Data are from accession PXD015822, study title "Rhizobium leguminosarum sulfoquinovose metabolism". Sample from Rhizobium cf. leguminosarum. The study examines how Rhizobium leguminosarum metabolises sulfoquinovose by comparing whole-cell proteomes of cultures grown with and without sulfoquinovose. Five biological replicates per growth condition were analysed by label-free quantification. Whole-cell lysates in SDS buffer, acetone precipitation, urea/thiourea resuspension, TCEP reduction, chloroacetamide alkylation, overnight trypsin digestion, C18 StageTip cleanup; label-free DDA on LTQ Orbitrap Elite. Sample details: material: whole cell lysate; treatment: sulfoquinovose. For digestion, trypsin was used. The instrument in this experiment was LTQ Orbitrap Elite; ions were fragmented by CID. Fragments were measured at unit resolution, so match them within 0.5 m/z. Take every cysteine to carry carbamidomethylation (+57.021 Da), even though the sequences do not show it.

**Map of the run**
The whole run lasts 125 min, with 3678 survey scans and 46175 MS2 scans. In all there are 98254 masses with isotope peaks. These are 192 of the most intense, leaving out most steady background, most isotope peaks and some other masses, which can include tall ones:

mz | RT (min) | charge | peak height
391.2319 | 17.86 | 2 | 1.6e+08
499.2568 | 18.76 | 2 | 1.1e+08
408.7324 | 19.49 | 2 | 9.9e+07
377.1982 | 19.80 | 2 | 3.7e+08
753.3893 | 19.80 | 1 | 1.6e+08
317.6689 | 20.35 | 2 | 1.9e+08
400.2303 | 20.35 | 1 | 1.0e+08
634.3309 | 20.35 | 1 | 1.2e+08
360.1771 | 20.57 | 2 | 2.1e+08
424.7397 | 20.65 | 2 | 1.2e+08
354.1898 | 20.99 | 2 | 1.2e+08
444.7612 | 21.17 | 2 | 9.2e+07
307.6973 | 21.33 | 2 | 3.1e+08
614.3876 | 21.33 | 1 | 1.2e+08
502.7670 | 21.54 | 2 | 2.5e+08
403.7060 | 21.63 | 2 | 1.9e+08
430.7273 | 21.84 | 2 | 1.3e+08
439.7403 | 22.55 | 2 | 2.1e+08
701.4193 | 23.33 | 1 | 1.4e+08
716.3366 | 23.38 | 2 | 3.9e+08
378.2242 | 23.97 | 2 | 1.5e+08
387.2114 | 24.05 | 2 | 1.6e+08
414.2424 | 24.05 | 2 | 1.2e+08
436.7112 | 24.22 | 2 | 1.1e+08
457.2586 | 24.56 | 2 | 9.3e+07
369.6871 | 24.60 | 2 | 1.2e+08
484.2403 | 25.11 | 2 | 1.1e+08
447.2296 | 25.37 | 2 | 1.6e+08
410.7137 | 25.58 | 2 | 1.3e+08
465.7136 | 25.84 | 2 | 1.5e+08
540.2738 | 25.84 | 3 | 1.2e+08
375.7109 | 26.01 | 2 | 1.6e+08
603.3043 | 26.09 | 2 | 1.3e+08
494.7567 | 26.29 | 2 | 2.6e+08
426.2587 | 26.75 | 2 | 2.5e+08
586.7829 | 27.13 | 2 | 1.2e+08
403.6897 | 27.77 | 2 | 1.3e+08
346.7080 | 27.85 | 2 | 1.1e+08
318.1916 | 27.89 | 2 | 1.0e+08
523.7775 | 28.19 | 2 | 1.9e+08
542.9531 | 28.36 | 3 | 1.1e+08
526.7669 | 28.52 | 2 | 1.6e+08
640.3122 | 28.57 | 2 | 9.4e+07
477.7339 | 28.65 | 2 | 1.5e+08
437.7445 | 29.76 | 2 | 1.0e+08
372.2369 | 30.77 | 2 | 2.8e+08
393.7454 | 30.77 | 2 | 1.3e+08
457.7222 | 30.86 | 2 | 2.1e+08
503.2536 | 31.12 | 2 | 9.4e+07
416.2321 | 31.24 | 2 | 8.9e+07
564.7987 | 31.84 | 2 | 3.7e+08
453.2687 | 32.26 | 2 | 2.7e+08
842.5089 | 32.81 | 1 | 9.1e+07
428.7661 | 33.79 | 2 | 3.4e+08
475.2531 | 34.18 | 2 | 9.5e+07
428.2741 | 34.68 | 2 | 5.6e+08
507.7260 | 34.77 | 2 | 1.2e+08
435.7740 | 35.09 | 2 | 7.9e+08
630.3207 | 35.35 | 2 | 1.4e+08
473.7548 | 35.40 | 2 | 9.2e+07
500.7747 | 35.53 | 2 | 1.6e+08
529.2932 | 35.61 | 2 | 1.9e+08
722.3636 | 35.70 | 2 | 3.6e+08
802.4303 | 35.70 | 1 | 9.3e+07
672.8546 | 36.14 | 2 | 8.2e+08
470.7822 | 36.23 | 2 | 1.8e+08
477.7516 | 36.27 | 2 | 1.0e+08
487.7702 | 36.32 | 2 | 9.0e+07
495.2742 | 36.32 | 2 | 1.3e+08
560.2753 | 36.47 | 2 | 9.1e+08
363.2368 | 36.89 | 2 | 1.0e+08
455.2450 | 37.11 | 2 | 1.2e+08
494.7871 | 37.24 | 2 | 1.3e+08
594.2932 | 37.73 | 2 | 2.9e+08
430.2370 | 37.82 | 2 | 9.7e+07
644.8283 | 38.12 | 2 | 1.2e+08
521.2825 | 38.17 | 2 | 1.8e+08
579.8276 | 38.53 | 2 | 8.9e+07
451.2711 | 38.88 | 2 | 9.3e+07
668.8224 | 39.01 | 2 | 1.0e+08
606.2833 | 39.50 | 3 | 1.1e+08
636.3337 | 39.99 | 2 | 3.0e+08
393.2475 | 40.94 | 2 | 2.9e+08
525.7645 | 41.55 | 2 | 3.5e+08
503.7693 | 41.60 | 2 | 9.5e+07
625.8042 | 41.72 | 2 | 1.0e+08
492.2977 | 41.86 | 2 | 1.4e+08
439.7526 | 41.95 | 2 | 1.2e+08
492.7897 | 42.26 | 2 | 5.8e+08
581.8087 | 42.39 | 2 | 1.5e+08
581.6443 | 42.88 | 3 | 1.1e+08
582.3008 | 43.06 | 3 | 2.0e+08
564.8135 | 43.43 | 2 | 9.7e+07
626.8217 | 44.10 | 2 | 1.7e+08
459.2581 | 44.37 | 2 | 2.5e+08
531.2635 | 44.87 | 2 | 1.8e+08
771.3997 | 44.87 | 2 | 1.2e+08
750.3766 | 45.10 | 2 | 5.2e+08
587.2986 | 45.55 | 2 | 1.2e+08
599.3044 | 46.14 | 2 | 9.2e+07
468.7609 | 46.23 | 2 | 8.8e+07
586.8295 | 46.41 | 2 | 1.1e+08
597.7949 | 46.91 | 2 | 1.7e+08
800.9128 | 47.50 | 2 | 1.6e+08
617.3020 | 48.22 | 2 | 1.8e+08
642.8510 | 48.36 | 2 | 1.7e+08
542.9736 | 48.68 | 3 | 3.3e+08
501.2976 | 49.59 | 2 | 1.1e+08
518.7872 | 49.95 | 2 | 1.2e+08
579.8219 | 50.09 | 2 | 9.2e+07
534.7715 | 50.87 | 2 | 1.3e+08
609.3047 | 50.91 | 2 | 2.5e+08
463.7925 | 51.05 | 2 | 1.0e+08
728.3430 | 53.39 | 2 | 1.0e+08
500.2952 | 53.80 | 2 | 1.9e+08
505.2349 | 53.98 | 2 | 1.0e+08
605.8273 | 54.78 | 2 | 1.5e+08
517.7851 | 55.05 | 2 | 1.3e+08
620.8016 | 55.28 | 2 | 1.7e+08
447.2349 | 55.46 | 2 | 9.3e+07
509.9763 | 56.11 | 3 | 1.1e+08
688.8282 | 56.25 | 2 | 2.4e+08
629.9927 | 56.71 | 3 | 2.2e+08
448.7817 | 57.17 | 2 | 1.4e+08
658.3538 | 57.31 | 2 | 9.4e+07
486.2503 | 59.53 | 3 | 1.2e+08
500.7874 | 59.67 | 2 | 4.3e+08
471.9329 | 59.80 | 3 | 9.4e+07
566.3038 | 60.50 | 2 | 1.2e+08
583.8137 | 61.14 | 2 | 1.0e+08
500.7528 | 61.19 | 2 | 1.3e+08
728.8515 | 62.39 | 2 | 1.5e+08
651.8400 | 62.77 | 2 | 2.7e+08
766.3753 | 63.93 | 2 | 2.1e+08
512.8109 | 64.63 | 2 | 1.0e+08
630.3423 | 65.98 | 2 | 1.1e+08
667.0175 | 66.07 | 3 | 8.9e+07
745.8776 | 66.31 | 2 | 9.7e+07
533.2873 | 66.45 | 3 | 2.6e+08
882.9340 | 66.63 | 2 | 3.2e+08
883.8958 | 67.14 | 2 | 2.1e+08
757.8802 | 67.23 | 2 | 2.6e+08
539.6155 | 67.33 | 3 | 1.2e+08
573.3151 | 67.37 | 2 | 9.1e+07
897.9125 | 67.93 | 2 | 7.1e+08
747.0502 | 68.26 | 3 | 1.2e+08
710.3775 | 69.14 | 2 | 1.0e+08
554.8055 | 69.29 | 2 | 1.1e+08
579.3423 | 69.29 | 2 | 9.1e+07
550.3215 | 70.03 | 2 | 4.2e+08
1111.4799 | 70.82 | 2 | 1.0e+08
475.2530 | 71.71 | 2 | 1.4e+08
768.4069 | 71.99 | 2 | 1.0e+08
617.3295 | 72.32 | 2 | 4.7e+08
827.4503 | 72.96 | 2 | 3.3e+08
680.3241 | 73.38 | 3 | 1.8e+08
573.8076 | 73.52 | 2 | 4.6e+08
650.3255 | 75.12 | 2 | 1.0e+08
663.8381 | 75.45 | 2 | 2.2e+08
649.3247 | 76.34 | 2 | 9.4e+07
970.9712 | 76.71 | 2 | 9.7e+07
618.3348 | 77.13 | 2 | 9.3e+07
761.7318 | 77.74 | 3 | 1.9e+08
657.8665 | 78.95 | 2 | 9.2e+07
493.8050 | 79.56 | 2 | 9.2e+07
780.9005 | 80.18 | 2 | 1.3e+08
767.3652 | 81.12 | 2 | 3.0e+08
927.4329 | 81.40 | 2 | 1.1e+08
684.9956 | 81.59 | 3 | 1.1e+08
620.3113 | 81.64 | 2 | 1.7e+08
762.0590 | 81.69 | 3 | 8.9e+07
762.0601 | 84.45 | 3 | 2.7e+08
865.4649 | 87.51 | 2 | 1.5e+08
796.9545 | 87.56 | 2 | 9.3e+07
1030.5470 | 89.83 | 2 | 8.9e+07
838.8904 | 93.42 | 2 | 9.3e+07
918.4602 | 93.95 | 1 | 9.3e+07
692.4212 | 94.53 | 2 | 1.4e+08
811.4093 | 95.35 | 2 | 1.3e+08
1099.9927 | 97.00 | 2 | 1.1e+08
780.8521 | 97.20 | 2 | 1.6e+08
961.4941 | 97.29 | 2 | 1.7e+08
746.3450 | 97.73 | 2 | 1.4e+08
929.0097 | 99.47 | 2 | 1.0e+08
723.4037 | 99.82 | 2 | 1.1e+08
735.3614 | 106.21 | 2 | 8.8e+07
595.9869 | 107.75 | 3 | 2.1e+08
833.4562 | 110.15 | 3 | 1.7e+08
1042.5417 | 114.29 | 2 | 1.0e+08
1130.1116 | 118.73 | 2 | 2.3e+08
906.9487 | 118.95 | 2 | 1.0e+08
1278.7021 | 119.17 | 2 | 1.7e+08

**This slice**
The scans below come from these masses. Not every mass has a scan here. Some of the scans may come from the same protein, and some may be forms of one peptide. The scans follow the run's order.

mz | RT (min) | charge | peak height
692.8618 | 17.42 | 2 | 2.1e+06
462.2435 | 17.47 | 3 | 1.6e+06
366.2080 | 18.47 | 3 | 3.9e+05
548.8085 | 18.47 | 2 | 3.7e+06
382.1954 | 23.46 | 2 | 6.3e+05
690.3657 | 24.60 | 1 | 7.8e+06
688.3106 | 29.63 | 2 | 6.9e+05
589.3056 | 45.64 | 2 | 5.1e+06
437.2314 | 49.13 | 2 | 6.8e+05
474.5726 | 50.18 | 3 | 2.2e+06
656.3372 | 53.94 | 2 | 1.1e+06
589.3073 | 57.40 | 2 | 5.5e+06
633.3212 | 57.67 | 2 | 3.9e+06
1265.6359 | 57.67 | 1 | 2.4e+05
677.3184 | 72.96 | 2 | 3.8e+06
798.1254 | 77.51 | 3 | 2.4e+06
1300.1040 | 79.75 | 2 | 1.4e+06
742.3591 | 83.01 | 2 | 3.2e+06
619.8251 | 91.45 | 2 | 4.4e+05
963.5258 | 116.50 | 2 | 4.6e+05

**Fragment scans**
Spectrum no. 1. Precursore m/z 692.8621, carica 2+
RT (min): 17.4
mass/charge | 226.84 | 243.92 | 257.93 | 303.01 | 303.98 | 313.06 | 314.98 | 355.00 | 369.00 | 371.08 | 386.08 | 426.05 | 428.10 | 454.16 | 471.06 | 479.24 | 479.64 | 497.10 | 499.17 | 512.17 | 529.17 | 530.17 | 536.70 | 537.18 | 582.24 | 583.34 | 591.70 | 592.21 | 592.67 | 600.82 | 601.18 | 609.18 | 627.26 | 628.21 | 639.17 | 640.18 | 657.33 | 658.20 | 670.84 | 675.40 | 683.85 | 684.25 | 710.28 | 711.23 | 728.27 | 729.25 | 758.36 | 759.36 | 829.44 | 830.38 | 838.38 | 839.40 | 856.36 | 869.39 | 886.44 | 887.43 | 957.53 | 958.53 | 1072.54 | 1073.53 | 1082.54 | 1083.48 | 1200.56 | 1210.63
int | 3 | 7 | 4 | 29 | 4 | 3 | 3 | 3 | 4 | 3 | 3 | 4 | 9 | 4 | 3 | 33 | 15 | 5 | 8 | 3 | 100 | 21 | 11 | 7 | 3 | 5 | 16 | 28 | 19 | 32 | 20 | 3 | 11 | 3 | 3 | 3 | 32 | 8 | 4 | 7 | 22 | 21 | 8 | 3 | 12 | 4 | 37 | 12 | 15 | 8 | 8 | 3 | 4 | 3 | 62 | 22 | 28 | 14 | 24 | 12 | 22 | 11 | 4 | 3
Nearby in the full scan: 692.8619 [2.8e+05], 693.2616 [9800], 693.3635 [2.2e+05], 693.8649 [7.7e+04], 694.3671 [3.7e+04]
Proposed peptides: {"ALQDAGATKPEQR": 0.99}
Source protein: dITP/XTP pyrophosphatase (A4A59_10955, A0A154IP26, Rhizobium leguminosarum)
Explained peaks: {"303.01": "y2", "313.06": "b3", "428.10": "b4", "479.24": "y9^2+", "499.17": "b5", "512.17": "y4-17", "529.17": "y4", "530.17": "y4 M+1", "536.70": "y10^2+", "600.82": "y11^2+", "609.18": "b7-18", "627.26": "b7", "628.21": "b7 M+1", "657.33": "y5", "658.20": "y5 M+1", "683.85": "parent-18^2+", "710.28": "b8-18", "728.27": "b8", "729.25": "b8 M+1", "758.36": "y6", "759.36": "y6 M+1", "829.44": "y7", "830.38": "y7 M+1", "838.38": "b9-18", "856.36": "b9", "869.39": "y8-17", "886.44": "y8", "887.43": "y8 M+1", "957.53": "y9", "958.53": "y9 M+1", "1072.54": "y10", "1073.53": "y10 M+1", "1082.54": "b11", "1083.48": "b11 M+1", "1200.56": "y11", "1210.63": "b12"}

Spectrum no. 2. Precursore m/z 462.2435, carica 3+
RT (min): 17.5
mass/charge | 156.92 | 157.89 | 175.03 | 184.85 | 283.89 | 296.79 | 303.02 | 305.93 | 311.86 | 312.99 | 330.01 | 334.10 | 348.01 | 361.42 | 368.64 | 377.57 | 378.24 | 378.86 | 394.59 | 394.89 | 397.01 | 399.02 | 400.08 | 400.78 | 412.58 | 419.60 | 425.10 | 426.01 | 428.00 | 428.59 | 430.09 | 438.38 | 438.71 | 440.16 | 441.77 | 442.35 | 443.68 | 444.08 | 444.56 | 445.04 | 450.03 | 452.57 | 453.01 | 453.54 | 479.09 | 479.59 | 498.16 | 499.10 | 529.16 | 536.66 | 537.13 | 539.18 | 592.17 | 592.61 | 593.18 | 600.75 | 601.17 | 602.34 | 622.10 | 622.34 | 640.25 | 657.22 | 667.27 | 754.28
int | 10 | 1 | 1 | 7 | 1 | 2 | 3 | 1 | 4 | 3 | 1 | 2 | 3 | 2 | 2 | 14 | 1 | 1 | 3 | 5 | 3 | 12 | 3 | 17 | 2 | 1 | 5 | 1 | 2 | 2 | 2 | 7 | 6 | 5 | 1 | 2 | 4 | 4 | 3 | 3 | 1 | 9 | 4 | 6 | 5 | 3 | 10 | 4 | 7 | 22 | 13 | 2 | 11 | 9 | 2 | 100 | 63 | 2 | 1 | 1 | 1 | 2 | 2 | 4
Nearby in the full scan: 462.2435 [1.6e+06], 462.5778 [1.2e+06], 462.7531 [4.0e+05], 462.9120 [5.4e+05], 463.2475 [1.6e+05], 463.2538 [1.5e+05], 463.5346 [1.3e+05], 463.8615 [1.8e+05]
The same neutral mass as scan 1, at another charge and at about the same time. Shared peaks include scan 1's b4, y2, y4, y10^2+ and y11^2+.
Proposed peptides: {"ALQDAGATKPEQR": 0.99}
Source protein: dITP/XTP pyrophosphatase (A4A59_10955, A0A154IP26, Rhizobium leguminosarum)
Explained peaks: {"156.92": "a2 or y1-18", "303.02": "y2", "400.78": "y11^3+", "428.00": "b4", "428.59": "b9^2+", "443.68": "y8^2+", "529.16": "y4", "536.66": "y10^2+", "592.17": "y11-17^2+ or y11-18^2+", "600.75": "y11^2+"}

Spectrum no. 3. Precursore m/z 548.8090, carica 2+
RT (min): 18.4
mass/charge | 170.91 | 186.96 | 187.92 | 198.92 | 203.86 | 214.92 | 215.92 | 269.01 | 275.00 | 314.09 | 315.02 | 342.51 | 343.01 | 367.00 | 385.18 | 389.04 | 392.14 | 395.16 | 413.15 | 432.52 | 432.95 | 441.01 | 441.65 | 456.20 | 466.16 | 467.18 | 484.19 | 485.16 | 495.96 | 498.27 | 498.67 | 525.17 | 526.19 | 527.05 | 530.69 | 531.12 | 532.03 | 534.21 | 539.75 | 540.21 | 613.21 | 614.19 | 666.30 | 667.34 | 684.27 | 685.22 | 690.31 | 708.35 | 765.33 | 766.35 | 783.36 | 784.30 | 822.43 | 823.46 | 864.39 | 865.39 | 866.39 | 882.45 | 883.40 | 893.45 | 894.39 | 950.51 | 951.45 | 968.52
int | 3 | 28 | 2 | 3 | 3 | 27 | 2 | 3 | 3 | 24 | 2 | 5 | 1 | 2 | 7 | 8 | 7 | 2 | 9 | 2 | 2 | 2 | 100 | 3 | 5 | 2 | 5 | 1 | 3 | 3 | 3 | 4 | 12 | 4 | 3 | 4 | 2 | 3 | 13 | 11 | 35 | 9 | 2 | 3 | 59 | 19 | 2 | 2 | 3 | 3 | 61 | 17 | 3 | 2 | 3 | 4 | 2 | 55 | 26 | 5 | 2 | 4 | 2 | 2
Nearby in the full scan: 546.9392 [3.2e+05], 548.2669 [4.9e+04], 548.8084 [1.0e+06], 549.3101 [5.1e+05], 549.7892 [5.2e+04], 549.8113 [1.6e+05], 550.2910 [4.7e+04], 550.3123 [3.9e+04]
Proposed peptides: {"TIVVASHNAGK": 0.99}
Source protein: dITP/XTP pyrophosphatase (A4A59_10955, A0A154IP26, Rhizobium leguminosarum)
Explained peaks: {"186.96": "a2 or y2-17", "214.92": "b2", "275.00": "y3", "314.09": "b3", "385.18": "a4", "389.04": "y4", "392.14": "y8^2+", "395.16": "b4-18", "413.15": "b4", "441.65": "y9^2+", "456.20": "a5", "466.16": "b5-18", "467.18": "b5-18 M+1", "484.19": "b5", "485.16": "b5 M+1", "498.27": "y10^2+", "526.19": "y5", "527.05": "y5 M+1", "539.75": "parent-18^2+", "613.21": "y6", "614.19": "y6 M+1", "666.30": "y7-18", "684.27": "y7", "685.22": "y7 M+1", "690.31": "b7-18", "708.35": "b7", "765.33": "y8-18", "766.35": "y8-17", "783.36": "y8", "784.30": "y8 M+1", "822.43": "b8", "823.46": "b8 M+1", "864.39": "y9-18", "882.45": "y9", "883.40": "y9 M+1", "893.45": "b9", "894.39": "b9 M+1", "950.51": "b10", "951.45": "b10 M+1"}

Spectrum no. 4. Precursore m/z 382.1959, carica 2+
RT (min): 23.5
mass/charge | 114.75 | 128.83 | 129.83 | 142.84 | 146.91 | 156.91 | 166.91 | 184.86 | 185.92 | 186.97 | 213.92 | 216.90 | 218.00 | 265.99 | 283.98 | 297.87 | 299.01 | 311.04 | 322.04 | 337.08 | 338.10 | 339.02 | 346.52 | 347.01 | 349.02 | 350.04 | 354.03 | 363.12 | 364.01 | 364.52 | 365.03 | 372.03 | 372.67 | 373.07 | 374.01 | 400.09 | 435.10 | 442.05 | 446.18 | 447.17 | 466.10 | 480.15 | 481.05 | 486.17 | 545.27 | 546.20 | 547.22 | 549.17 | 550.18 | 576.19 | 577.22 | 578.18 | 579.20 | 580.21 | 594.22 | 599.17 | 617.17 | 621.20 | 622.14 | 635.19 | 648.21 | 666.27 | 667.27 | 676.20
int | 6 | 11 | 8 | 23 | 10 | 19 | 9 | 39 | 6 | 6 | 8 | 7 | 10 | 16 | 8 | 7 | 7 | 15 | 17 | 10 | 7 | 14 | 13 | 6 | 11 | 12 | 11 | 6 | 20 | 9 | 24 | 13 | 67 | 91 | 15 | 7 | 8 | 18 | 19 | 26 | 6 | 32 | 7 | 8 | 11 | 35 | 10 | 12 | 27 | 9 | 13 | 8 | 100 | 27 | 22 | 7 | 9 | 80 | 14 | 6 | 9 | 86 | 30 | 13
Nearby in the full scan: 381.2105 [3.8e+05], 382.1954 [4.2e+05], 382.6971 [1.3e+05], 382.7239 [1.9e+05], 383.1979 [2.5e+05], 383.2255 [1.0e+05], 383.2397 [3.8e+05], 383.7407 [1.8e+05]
Proposed peptides: {"PSVMMAK": 0.99}
Source protein: enoyl-CoA hydratase (GR257_08165, A0A7K3VCH3, Rhizobium leguminosarum)
Explained peaks: {"146.91": "y1", "184.86": "b2", "218.00": "y2", "265.99": "b3-18", "283.98": "b3", "349.02": "y3", "373.07": "parent-18^2+", "480.15": "y4", "481.05": "y4 M+1", "546.20": "b5", "547.22": "b5 M+1", "579.20": "y5", "580.21": "y5 M+1", "599.17": "b6-18", "617.17": "b6", "648.21": "y6-18", "666.27": "y6", "667.27": "y6 M+1"}

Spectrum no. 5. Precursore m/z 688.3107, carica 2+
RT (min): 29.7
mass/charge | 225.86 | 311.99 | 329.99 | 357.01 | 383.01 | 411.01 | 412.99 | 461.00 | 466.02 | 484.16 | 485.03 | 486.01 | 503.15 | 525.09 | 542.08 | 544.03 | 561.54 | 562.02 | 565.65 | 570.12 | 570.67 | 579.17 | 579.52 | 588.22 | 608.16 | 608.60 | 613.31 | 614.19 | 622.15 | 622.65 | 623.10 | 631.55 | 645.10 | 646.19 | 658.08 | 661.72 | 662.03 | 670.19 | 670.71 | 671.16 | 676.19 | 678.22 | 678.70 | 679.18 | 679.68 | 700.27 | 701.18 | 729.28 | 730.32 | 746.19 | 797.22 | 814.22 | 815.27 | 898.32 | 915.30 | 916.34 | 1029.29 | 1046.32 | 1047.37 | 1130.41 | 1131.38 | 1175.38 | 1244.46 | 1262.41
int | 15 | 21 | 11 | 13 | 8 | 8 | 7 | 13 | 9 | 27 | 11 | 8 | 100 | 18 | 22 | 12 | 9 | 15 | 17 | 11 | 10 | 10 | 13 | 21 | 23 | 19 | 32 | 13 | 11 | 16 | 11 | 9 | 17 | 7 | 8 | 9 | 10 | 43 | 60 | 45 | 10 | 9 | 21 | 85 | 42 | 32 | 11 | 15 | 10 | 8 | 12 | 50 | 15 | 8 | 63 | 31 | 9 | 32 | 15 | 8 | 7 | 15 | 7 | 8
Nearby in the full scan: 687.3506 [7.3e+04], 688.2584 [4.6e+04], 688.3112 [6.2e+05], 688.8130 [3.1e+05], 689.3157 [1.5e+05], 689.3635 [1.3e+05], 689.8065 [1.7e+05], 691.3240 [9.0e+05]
Proposed peptides: unassigned

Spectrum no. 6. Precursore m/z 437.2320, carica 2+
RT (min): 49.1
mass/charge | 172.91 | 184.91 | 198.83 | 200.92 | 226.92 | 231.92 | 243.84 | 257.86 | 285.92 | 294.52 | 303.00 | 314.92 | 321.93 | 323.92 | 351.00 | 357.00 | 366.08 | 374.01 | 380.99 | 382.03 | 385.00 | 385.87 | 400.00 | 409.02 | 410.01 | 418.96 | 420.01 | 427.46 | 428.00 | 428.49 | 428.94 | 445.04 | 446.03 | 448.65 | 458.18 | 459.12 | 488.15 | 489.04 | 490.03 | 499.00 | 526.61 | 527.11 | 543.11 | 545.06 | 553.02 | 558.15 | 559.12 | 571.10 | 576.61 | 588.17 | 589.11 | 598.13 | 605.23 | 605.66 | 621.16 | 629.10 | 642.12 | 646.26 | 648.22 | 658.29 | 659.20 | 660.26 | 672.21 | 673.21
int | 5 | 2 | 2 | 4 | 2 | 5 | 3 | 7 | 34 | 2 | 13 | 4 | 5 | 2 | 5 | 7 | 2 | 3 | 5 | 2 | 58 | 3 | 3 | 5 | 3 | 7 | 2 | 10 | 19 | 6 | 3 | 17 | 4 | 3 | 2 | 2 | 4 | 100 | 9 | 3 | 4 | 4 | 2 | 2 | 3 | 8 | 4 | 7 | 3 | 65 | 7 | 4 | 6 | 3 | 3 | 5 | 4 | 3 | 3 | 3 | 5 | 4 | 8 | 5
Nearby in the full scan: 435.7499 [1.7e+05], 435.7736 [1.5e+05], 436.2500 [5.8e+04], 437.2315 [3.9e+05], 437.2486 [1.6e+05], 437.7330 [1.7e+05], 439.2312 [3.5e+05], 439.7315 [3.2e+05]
Proposed peptides: {"DGLVWAGR": 0.99}
Source protein: RNA pyrophosphohydrolase (rppH, A0A1S9GW10, Rhizobium laguerreae)
Explained peaks: {"172.91": "b2", "231.92": "y2", "285.92": "b3", "303.00": "y3", "385.00": "b4", "385.87": "b4 M+1", "428.00": "parent-18^2+", "489.04": "y4", "490.03": "y4 M+1", "588.17": "y5", "589.11": "y5 M+1", "642.12": "b6"}

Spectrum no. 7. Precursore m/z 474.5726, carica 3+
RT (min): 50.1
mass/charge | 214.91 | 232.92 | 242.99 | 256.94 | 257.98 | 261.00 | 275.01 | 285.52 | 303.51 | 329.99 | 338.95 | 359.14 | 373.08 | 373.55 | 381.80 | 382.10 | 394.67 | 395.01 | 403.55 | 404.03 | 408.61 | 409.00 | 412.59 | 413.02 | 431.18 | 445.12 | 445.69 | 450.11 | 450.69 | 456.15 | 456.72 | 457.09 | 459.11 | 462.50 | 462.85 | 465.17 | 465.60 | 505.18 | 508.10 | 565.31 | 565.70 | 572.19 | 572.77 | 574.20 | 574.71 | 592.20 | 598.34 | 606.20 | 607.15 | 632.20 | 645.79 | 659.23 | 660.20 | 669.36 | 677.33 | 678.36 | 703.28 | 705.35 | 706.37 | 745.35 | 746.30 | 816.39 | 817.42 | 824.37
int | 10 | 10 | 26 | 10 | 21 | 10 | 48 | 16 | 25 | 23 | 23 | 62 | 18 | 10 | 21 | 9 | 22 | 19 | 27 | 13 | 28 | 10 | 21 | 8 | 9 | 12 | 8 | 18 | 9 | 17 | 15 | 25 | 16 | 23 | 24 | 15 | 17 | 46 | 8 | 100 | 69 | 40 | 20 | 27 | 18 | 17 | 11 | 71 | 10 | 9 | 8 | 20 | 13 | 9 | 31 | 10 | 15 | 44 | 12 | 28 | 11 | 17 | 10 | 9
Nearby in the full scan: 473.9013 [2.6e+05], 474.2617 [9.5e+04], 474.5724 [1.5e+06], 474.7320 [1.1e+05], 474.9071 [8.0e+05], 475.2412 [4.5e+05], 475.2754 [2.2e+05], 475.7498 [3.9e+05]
Proposed peptides: {"LFHSLFATDDQK": 0.99}
Source protein: enoyl-CoA hydratase (GR257_08165, A0A7K3VCH3, Rhizobium leguminosarum)
Explained peaks: {"275.01": "y2", "373.08": "y3-17 or b6^2+", "408.61": "b7^2+", "412.59": "y7^2+", "459.11": "b8^2+", "505.18": "y4", "565.31": "b10-18^2+", "574.20": "b10^2+", "598.34": "b5", "606.20": "y5", "607.15": "y5 M+1", "677.33": "y6", "678.36": "y6 M+1", "745.35": "b6", "746.30": "b6 M+1", "816.39": "b7", "817.42": "b7 M+1", "824.37": "y7"}

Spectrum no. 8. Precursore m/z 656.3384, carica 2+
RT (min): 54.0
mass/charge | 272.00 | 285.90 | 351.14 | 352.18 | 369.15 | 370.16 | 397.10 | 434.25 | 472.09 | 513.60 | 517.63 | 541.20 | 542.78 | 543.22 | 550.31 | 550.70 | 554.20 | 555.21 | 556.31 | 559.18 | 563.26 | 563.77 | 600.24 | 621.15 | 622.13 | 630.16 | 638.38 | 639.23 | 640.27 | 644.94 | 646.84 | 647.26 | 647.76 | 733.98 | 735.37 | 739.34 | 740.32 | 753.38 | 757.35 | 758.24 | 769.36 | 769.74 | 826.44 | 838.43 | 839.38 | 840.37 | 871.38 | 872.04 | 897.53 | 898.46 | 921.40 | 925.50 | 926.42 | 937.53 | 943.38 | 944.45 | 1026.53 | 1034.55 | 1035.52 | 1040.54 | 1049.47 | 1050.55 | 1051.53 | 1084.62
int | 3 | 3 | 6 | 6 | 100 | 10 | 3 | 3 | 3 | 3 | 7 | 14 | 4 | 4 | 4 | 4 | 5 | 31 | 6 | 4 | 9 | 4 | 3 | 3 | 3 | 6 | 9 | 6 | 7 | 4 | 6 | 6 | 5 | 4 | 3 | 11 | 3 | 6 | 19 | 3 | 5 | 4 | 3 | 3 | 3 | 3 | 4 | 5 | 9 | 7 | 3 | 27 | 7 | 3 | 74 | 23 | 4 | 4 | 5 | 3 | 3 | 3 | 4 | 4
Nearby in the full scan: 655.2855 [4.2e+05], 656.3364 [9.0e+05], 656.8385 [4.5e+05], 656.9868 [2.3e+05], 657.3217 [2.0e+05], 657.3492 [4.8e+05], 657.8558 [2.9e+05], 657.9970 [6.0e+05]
Proposed peptides: {"GEVEGSVVWPPR": 0.99}
Source protein: dITP/XTP pyrophosphatase (A4A59_10955, A0A154IP26, Rhizobium leguminosarum)
Explained peaks: {"351.14": "y3-18", "369.15": "y3", "370.16": "y3 M+1", "397.10": "b4-18", "472.09": "b5", "541.20": "b6-18", "555.21": "y4", "556.31": "y4 M+1", "559.18": "b6", "563.26": "y10^2+", "640.27": "b7-18", "735.37": "y6-18", "739.34": "b8-18", "740.32": "b8-18 M+1", "753.38": "y6", "757.35": "b8", "758.24": "b8 M+1", "897.53": "y8", "925.50": "b9-18", "926.42": "b9-18 M+1", "943.38": "b9", "944.45": "b9 M+1", "1026.53": "y9", "1040.54": "b10"}

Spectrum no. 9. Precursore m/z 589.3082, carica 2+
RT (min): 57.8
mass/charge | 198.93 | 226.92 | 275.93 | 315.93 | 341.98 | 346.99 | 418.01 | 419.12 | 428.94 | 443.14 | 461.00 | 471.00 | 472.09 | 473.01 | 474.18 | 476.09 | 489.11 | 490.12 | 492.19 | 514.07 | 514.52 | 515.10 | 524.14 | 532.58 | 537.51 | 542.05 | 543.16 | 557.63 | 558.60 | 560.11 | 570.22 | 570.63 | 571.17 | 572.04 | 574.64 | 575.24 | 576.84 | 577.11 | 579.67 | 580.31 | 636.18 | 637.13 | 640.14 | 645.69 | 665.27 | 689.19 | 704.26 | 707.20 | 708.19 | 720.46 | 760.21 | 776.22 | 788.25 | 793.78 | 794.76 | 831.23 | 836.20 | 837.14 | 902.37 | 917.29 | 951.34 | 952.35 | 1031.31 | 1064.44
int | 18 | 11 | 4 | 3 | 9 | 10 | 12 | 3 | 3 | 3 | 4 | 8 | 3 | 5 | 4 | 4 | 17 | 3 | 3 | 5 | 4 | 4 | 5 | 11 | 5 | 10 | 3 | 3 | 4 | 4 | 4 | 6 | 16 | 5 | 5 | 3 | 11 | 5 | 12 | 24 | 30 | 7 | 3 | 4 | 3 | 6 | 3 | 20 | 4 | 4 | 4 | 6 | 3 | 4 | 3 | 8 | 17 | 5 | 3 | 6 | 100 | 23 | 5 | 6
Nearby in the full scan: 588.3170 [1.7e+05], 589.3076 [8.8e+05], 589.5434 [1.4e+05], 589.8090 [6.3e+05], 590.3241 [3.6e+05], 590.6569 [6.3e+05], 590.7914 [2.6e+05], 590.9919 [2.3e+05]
Proposed peptides: {"LLDEAFAAAEK": 0.99}
Source protein: enoyl-CoA hydratase (GR257_08165, A0A7K3VCH3, Rhizobium leguminosarum)
Explained peaks: {"198.93": "a2", "226.92": "b2", "275.93": "y2", "341.98": "b3", "346.99": "y3", "418.01": "y4", "419.12": "y4 M+1", "443.14": "a4", "476.09": "y9^2+", "489.11": "y5", "490.12": "y5 M+1", "514.07": "a5", "532.58": "y10^2+", "542.05": "b5", "543.16": "b5 M+1", "580.31": "parent-18^2+", "636.18": "y6", "637.13": "y6 M+1", "707.20": "y7", "708.19": "y7 M+1", "760.21": "b7", "831.23": "b8", "836.20": "y8", "837.14": "y8 M+1", "902.37": "b9", "951.34": "y9", "952.35": "y9 M+1", "1031.31": "b10", "1064.44": "y10"}

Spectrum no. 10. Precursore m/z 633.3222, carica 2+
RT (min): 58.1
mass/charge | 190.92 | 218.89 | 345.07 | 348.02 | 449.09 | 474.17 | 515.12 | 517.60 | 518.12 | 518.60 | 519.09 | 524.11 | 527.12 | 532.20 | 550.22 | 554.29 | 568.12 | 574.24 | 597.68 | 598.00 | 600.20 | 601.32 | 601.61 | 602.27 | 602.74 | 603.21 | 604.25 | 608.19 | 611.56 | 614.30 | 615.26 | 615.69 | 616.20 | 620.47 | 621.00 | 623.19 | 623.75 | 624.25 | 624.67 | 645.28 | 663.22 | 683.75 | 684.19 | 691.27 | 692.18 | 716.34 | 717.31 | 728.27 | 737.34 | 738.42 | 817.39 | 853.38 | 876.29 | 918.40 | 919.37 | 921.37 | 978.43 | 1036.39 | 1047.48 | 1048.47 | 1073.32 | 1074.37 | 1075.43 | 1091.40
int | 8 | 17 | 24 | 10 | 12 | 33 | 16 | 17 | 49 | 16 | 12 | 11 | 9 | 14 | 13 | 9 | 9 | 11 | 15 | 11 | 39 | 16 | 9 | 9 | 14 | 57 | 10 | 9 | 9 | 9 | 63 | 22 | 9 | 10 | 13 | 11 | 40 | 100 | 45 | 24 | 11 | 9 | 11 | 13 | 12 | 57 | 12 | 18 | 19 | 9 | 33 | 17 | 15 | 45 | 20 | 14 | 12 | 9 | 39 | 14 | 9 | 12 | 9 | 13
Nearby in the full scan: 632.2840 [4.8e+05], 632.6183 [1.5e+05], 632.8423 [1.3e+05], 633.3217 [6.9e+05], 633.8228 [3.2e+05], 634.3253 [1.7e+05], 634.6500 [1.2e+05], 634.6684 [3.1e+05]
Proposed peptides: {"AFETTLEEGLR": 0.99}
Source protein: enoyl-CoA hydratase (GR257_08165, A0A7K3VCH3, Rhizobium leguminosarum)
Explained peaks: {"218.89": "b2", "345.07": "y3", "348.02": "b3", "449.09": "b4", "474.17": "y4", "532.20": "b5-18", "550.22": "b5", "597.68": "y10^2+", "603.21": "y5", "604.25": "y5 M+1", "624.25": "parent-18^2+", "645.28": "b6-18", "663.22": "b6", "716.34": "y6", "717.31": "y6 M+1", "817.39": "y7", "918.40": "y8", "919.37": "y8 M+1", "921.37": "b8", "978.43": "b9", "1047.48": "y9", "1048.47": "y9 M+1", "1091.40": "b10"}

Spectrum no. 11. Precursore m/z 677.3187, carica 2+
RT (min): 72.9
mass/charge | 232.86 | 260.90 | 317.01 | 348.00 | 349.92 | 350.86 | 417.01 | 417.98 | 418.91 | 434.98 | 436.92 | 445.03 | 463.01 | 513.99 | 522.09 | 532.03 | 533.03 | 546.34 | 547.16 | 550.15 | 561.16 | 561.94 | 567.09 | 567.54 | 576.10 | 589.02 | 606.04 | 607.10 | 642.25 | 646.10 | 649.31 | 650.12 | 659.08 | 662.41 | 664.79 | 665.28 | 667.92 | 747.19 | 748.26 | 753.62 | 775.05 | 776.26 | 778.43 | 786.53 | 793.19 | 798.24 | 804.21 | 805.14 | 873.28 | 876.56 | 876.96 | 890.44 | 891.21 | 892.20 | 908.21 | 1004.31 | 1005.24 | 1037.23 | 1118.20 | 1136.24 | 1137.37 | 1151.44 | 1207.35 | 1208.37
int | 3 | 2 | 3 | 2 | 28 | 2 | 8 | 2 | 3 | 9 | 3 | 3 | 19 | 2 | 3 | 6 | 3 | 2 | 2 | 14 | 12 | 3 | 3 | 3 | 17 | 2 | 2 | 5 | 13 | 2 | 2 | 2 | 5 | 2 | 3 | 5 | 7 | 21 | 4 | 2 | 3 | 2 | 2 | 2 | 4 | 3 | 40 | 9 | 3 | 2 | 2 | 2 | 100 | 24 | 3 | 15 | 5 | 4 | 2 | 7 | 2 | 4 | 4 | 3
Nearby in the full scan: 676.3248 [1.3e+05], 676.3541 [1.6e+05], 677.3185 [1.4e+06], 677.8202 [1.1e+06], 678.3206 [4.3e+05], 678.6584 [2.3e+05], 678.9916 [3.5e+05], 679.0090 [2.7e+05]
Proposed peptides: {"SDFISGWDEVAK": 0.99}
Source protein: enoyl-CoA hydratase (GR257_08165, A0A7K3VCH3, Rhizobium leguminosarum)
Explained peaks: {"317.01": "y3", "349.92": "b3", "350.86": "b3 M+1", "434.98": "a4", "445.03": "b4-18", "463.01": "b4", "522.09": "a5", "532.03": "b5-18", "550.15": "b5", "561.16": "y5", "576.10": "y10^2+", "589.02": "b6-18", "607.10": "b6", "747.19": "y6", "748.26": "y6 M+1", "793.19": "b7", "804.21": "y7", "805.14": "y7 M+1", "873.28": "y8-18", "891.21": "y8", "892.20": "y8 M+1", "908.21": "b8", "1004.31": "y9", "1005.24": "y9 M+1", "1037.23": "b9", "1136.24": "b10", "1137.37": "b10 M+1", "1151.44": "y10", "1207.35": "b11", "1208.37": "b11 M+1"}

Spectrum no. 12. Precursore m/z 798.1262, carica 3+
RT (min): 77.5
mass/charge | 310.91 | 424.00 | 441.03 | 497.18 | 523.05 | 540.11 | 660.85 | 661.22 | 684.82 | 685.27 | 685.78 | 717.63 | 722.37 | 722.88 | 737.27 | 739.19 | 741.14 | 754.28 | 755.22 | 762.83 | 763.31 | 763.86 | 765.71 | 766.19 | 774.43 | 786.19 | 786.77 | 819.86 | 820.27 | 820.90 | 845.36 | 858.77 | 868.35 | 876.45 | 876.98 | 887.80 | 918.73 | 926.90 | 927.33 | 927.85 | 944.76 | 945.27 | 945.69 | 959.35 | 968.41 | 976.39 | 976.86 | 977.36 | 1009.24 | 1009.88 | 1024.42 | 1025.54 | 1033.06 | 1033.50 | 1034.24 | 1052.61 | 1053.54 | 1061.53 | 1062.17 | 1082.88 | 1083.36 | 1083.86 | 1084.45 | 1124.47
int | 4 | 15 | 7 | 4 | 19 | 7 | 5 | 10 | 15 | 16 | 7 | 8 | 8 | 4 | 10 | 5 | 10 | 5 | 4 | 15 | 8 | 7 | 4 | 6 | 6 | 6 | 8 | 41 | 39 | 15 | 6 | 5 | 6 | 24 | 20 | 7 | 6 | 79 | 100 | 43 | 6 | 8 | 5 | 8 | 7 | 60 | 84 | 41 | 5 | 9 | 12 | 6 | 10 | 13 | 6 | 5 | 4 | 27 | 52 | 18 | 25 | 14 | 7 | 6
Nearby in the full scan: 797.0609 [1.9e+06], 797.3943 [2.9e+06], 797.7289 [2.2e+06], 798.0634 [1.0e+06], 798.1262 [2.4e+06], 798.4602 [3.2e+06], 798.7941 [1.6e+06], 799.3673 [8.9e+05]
Proposed peptides: {"GNVGLVTLNRPQALNALNSTVLK": 0.99}
Source protein: enoyl-CoA hydratase (GR257_08165, A0A7K3VCH3, Rhizobium leguminosarum)
Explained peaks: {"660.85": "b13^2+", "685.27": "y13^2+", "717.63": "b14^2+", "741.14": "y21^3+", "762.83": "y14^2+", "819.86": "y15^2+", "845.36": "y8", "868.35": "b9", "876.45": "y16^2+", "927.33": "y17^2+", "976.86": "y18^2+", "1024.42": "b10 or y19-18^2+", "1033.50": "y19^2+", "1061.53": "y20^2+"}

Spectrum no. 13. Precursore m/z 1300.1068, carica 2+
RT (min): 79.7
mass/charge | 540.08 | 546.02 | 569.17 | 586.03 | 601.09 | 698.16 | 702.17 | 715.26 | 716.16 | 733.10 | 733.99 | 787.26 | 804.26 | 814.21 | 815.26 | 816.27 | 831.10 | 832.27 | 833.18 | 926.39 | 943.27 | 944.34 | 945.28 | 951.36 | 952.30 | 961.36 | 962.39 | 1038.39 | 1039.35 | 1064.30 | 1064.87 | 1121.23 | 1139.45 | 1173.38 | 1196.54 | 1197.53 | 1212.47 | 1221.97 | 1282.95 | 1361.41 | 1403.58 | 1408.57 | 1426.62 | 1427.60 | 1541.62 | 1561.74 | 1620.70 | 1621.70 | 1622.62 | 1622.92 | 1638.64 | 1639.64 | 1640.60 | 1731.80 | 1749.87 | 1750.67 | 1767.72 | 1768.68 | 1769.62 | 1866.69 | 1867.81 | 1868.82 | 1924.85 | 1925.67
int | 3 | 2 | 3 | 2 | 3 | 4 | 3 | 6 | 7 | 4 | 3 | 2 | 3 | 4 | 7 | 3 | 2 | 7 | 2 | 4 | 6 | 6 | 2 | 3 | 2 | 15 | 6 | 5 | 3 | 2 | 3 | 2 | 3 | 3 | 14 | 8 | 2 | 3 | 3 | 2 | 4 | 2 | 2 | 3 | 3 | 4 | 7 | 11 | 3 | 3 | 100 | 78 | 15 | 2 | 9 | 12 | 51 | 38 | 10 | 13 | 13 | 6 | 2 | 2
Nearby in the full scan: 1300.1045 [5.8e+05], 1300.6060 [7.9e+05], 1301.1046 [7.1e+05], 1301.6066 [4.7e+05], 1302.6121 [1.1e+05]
Proposed peptides: {"SAAELNFVEPDETGTSFEENATIK": 0.99}
Source protein: dITP/XTP pyrophosphatase (A4A59_10955, A0A154IP26, Rhizobium leguminosarum)
Explained peaks: {"569.17": "b6-17", "715.26": "b7-18", "716.16": "b7-17", "787.26": "y7-17", "814.21": "b8-18", "815.26": "b8-17", "816.27": "b8-17 M+1", "832.27": "b8", "833.18": "b8 M+1", "943.27": "b9-18", "944.34": "b9-17", "945.28": "b9-17 M+1", "951.36": "y8", "961.36": "b9", "962.39": "b9 M+1", "1038.39": "y9", "1039.35": "y9 M+1", "1064.30": "y19^2+", "1139.45": "y10", "1173.38": "b11", "1196.54": "y11", "1197.53": "y11 M+1", "1403.58": "b13", "1408.57": "y13-18", "1426.62": "y13", "1541.62": "y14", "1561.74": "b15", "1621.70": "y15-17", "1622.62": "y15-17 M+1", "1638.64": "y15", "1639.64": "y15 M+1", "1750.67": "y16-17", "1767.72": "y16", "1768.68": "y16 M+1", "1866.69": "y17", "1867.81": "y17 M+1", "1924.85": "b18", "1925.67": "b18 M+1"}

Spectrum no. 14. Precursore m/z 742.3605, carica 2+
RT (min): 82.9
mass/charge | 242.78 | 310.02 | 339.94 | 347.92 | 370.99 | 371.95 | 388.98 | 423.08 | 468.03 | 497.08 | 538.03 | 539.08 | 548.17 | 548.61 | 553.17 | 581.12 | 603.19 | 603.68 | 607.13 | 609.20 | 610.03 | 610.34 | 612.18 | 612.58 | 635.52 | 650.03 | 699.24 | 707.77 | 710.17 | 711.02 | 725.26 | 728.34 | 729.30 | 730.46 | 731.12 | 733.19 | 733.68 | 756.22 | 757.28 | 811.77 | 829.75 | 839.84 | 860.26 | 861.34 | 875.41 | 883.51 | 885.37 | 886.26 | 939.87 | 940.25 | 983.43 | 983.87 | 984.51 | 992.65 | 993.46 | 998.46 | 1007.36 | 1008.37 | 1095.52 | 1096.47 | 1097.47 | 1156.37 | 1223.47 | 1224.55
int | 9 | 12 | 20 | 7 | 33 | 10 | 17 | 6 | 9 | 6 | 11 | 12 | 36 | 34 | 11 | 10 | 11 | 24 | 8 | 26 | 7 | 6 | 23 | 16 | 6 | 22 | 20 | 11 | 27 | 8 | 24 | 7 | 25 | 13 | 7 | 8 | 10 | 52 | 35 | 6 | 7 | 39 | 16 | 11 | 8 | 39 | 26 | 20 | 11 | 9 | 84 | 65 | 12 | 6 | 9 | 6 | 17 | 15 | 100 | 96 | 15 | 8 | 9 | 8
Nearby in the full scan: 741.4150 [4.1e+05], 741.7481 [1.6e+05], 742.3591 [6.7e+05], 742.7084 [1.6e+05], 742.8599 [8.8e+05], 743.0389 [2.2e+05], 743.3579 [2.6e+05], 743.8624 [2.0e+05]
Proposed peptides: {"EMQPLEFADIYK": 0.99}
Source protein: enoyl-CoA hydratase (GR257_08165, A0A7K3VCH3, Rhizobium leguminosarum)
Explained peaks: {"242.78": "b2-18", "310.02": "y2", "370.99": "b3-18", "388.98": "b3", "423.08": "y3", "468.03": "b4-18", "538.03": "y4", "548.17": "y9^2+", "581.12": "b5-18", "609.20": "y5", "610.03": "y5 M+1", "612.18": "y10^2+", "710.17": "b6-18", "711.02": "b6-18 M+1", "728.34": "b6", "733.19": "parent-18^2+", "756.22": "y6", "875.41": "b7", "885.37": "y7", "998.46": "y8", "1095.52": "y9", "1156.37": "b10-18", "1223.47": "y10", "1224.55": "y10 M+1"}

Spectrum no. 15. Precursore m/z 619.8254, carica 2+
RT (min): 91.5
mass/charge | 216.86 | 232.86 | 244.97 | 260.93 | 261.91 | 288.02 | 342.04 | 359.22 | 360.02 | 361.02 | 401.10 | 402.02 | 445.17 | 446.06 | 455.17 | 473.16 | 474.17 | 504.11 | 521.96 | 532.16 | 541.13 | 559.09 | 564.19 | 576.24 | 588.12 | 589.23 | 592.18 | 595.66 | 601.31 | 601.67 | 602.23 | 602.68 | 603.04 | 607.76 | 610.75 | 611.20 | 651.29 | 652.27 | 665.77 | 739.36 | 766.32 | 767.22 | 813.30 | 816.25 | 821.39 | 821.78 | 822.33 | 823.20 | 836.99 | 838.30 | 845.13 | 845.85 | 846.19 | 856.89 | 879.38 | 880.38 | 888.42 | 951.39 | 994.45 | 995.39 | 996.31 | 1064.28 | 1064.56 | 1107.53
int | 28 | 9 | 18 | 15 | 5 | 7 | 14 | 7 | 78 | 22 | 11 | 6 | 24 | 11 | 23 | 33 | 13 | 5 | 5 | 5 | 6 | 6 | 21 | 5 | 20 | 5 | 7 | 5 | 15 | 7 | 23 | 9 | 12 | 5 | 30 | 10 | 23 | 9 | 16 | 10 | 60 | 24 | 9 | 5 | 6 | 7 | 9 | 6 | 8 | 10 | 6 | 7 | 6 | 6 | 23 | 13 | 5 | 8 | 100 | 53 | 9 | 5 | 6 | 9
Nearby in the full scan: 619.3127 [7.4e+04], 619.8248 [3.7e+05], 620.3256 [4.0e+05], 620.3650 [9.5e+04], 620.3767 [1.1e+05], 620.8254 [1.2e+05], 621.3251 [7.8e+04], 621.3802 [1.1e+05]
Proposed peptides: {"MLDLDSYLLR": 0.99}
Source protein: LysR substrate-binding domain-containing protein (A4A59_021610, A0ACD5F310, Rhizobium leguminosarum)
Explained peaks: {"244.97": "b2", "288.02": "y2", "342.04": "b3-18", "360.02": "b3", "361.02": "b3 M+1", "401.10": "y3", "445.17": "a4", "455.17": "b4-18", "473.16": "b4", "474.17": "b4 M+1", "564.19": "y4", "588.12": "b5", "589.23": "b5 M+1", "610.75": "parent-18^2+", "651.29": "y5", "652.27": "y5 M+1", "766.32": "y6", "767.22": "y6 M+1", "838.30": "b7", "879.38": "y7", "880.38": "y7 M+1", "951.39": "b8", "994.45": "y8", "995.39": "y8 M+1", "1064.56": "b9", "1107.53": "y9"}

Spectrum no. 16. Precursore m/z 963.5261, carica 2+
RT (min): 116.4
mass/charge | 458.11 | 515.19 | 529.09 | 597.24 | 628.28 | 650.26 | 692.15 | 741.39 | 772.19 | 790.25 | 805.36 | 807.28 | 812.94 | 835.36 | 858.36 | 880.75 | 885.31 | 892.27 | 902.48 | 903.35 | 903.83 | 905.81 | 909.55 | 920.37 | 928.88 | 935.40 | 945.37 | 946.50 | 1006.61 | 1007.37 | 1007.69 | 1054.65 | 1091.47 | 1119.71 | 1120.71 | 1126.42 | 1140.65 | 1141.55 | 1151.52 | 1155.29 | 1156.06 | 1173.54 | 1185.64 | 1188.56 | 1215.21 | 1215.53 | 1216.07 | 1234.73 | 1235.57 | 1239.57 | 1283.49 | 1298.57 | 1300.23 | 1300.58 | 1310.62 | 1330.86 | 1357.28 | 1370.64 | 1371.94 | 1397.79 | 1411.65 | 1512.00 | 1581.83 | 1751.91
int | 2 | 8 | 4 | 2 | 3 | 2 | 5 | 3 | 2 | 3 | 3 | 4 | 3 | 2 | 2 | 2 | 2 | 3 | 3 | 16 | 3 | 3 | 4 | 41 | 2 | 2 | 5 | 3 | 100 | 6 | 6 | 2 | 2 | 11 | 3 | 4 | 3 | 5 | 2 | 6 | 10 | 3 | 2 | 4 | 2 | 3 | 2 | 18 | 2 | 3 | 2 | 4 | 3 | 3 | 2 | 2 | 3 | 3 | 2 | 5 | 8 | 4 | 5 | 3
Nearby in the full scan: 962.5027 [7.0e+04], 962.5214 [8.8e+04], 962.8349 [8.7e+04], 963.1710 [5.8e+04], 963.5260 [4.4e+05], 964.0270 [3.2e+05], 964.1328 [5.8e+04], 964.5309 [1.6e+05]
Proposed peptides: {"DWINYDLPPALIGIGLR": 0.99}
Source protein: RNA pyrophosphohydrolase (rppH, A0A1S9GW10, Rhizobium laguerreae)
Explained peaks: {"515.19": "y5", "529.09": "b4", "628.28": "y6", "692.15": "b5", "741.39": "y7", "790.25": "b6-17", "807.28": "b6", "812.94": "y15^2+", "902.48": "b7-18", "903.35": "b7-17", "909.55": "y9", "920.37": "b7", "1006.61": "y10", "1119.71": "y11", "1120.71": "y11 M+1", "1185.64": "b10", "1234.73": "y12", "1235.57": "y12 M+1", "1298.57": "b11", "1397.79": "y13", "1411.65": "b12", "1581.83": "b14", "1751.91": "b16"}

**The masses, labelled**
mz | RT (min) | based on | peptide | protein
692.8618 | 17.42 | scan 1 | ALQDAGATKPEQR | dITP/XTP pyrophosphatase (A0A154IP26)
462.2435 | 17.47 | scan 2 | ALQDAGATKPEQR | dITP/XTP pyrophosphatase (A0A154IP26)
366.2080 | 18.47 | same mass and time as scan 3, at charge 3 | TIVVASHNAGK | dITP/XTP pyrophosphatase (A0A154IP26)
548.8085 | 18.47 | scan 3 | TIVVASHNAGK | dITP/XTP pyrophosphatase (A0A154IP26)
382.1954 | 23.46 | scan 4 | PSVMMAK | enoyl-CoA hydratase (A0A7K3VCH3)
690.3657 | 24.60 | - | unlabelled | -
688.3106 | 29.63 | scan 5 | unlabelled | -
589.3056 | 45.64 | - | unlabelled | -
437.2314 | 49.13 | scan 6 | DGLVWAGR | rppH
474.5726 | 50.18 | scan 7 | LFHSLFATDDQK | enoyl-CoA hydratase (A0A7K3VCH3)
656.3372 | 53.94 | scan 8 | GEVEGSVVWPPR | dITP/XTP pyrophosphatase (A0A154IP26)
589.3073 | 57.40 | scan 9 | LLDEAFAAAEK | enoyl-CoA hydratase (A0A7K3VCH3)
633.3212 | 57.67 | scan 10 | AFETTLEEGLR | enoyl-CoA hydratase (A0A7K3VCH3)
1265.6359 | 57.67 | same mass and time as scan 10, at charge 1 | AFETTLEEGLR | enoyl-CoA hydratase (A0A7K3VCH3)
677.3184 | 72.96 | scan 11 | SDFISGWDEVAK | enoyl-CoA hydratase (A0A7K3VCH3)
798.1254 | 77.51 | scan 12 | GNVGLVTLNRPQALNALNSTVLK | enoyl-CoA hydratase (A0A7K3VCH3)
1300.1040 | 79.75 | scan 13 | SAAELNFVEPDETGTSFEENATIK | dITP/XTP pyrophosphatase (A0A154IP26)
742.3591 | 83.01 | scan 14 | EMQPLEFADIYK | enoyl-CoA hydratase (A0A7K3VCH3)
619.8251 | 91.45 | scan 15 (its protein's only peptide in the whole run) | MLDLDSYLLR | LysR substrate-binding domain-containing protein (A0ACD5F310) (rests on one peptide)
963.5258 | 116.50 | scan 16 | DWINYDLPPALIGIGLR | rppH

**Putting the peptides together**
- Scans 1, 2, 3, 8 and 13: 4 peptides of dITP/XTP pyrophosphatase (A4A59_10955, A0A154IP26, Rhizobium leguminosarum). These scans cover residues 8-18, 35-58, 113-125 and 147-158 of its 214 residues.
- Scans 4, 7, 9, 10, 11, 12 and 14: 7 peptides of enoyl-CoA hydratase (GR257_08165, A0A7K3VCH3, Rhizobium leguminosarum). These scans cover residues 12-34, 69-92, 185-195, 202-208, 214-224 and 229-240 of its 257 residues.
- Scans 6 and 16: 2 peptides of RNA pyrophosphohydrolase (rppH, A0A1S9GW10, Rhizobium laguerreae). These scans cover residues 25-32 and 86-102 of its 177 residues.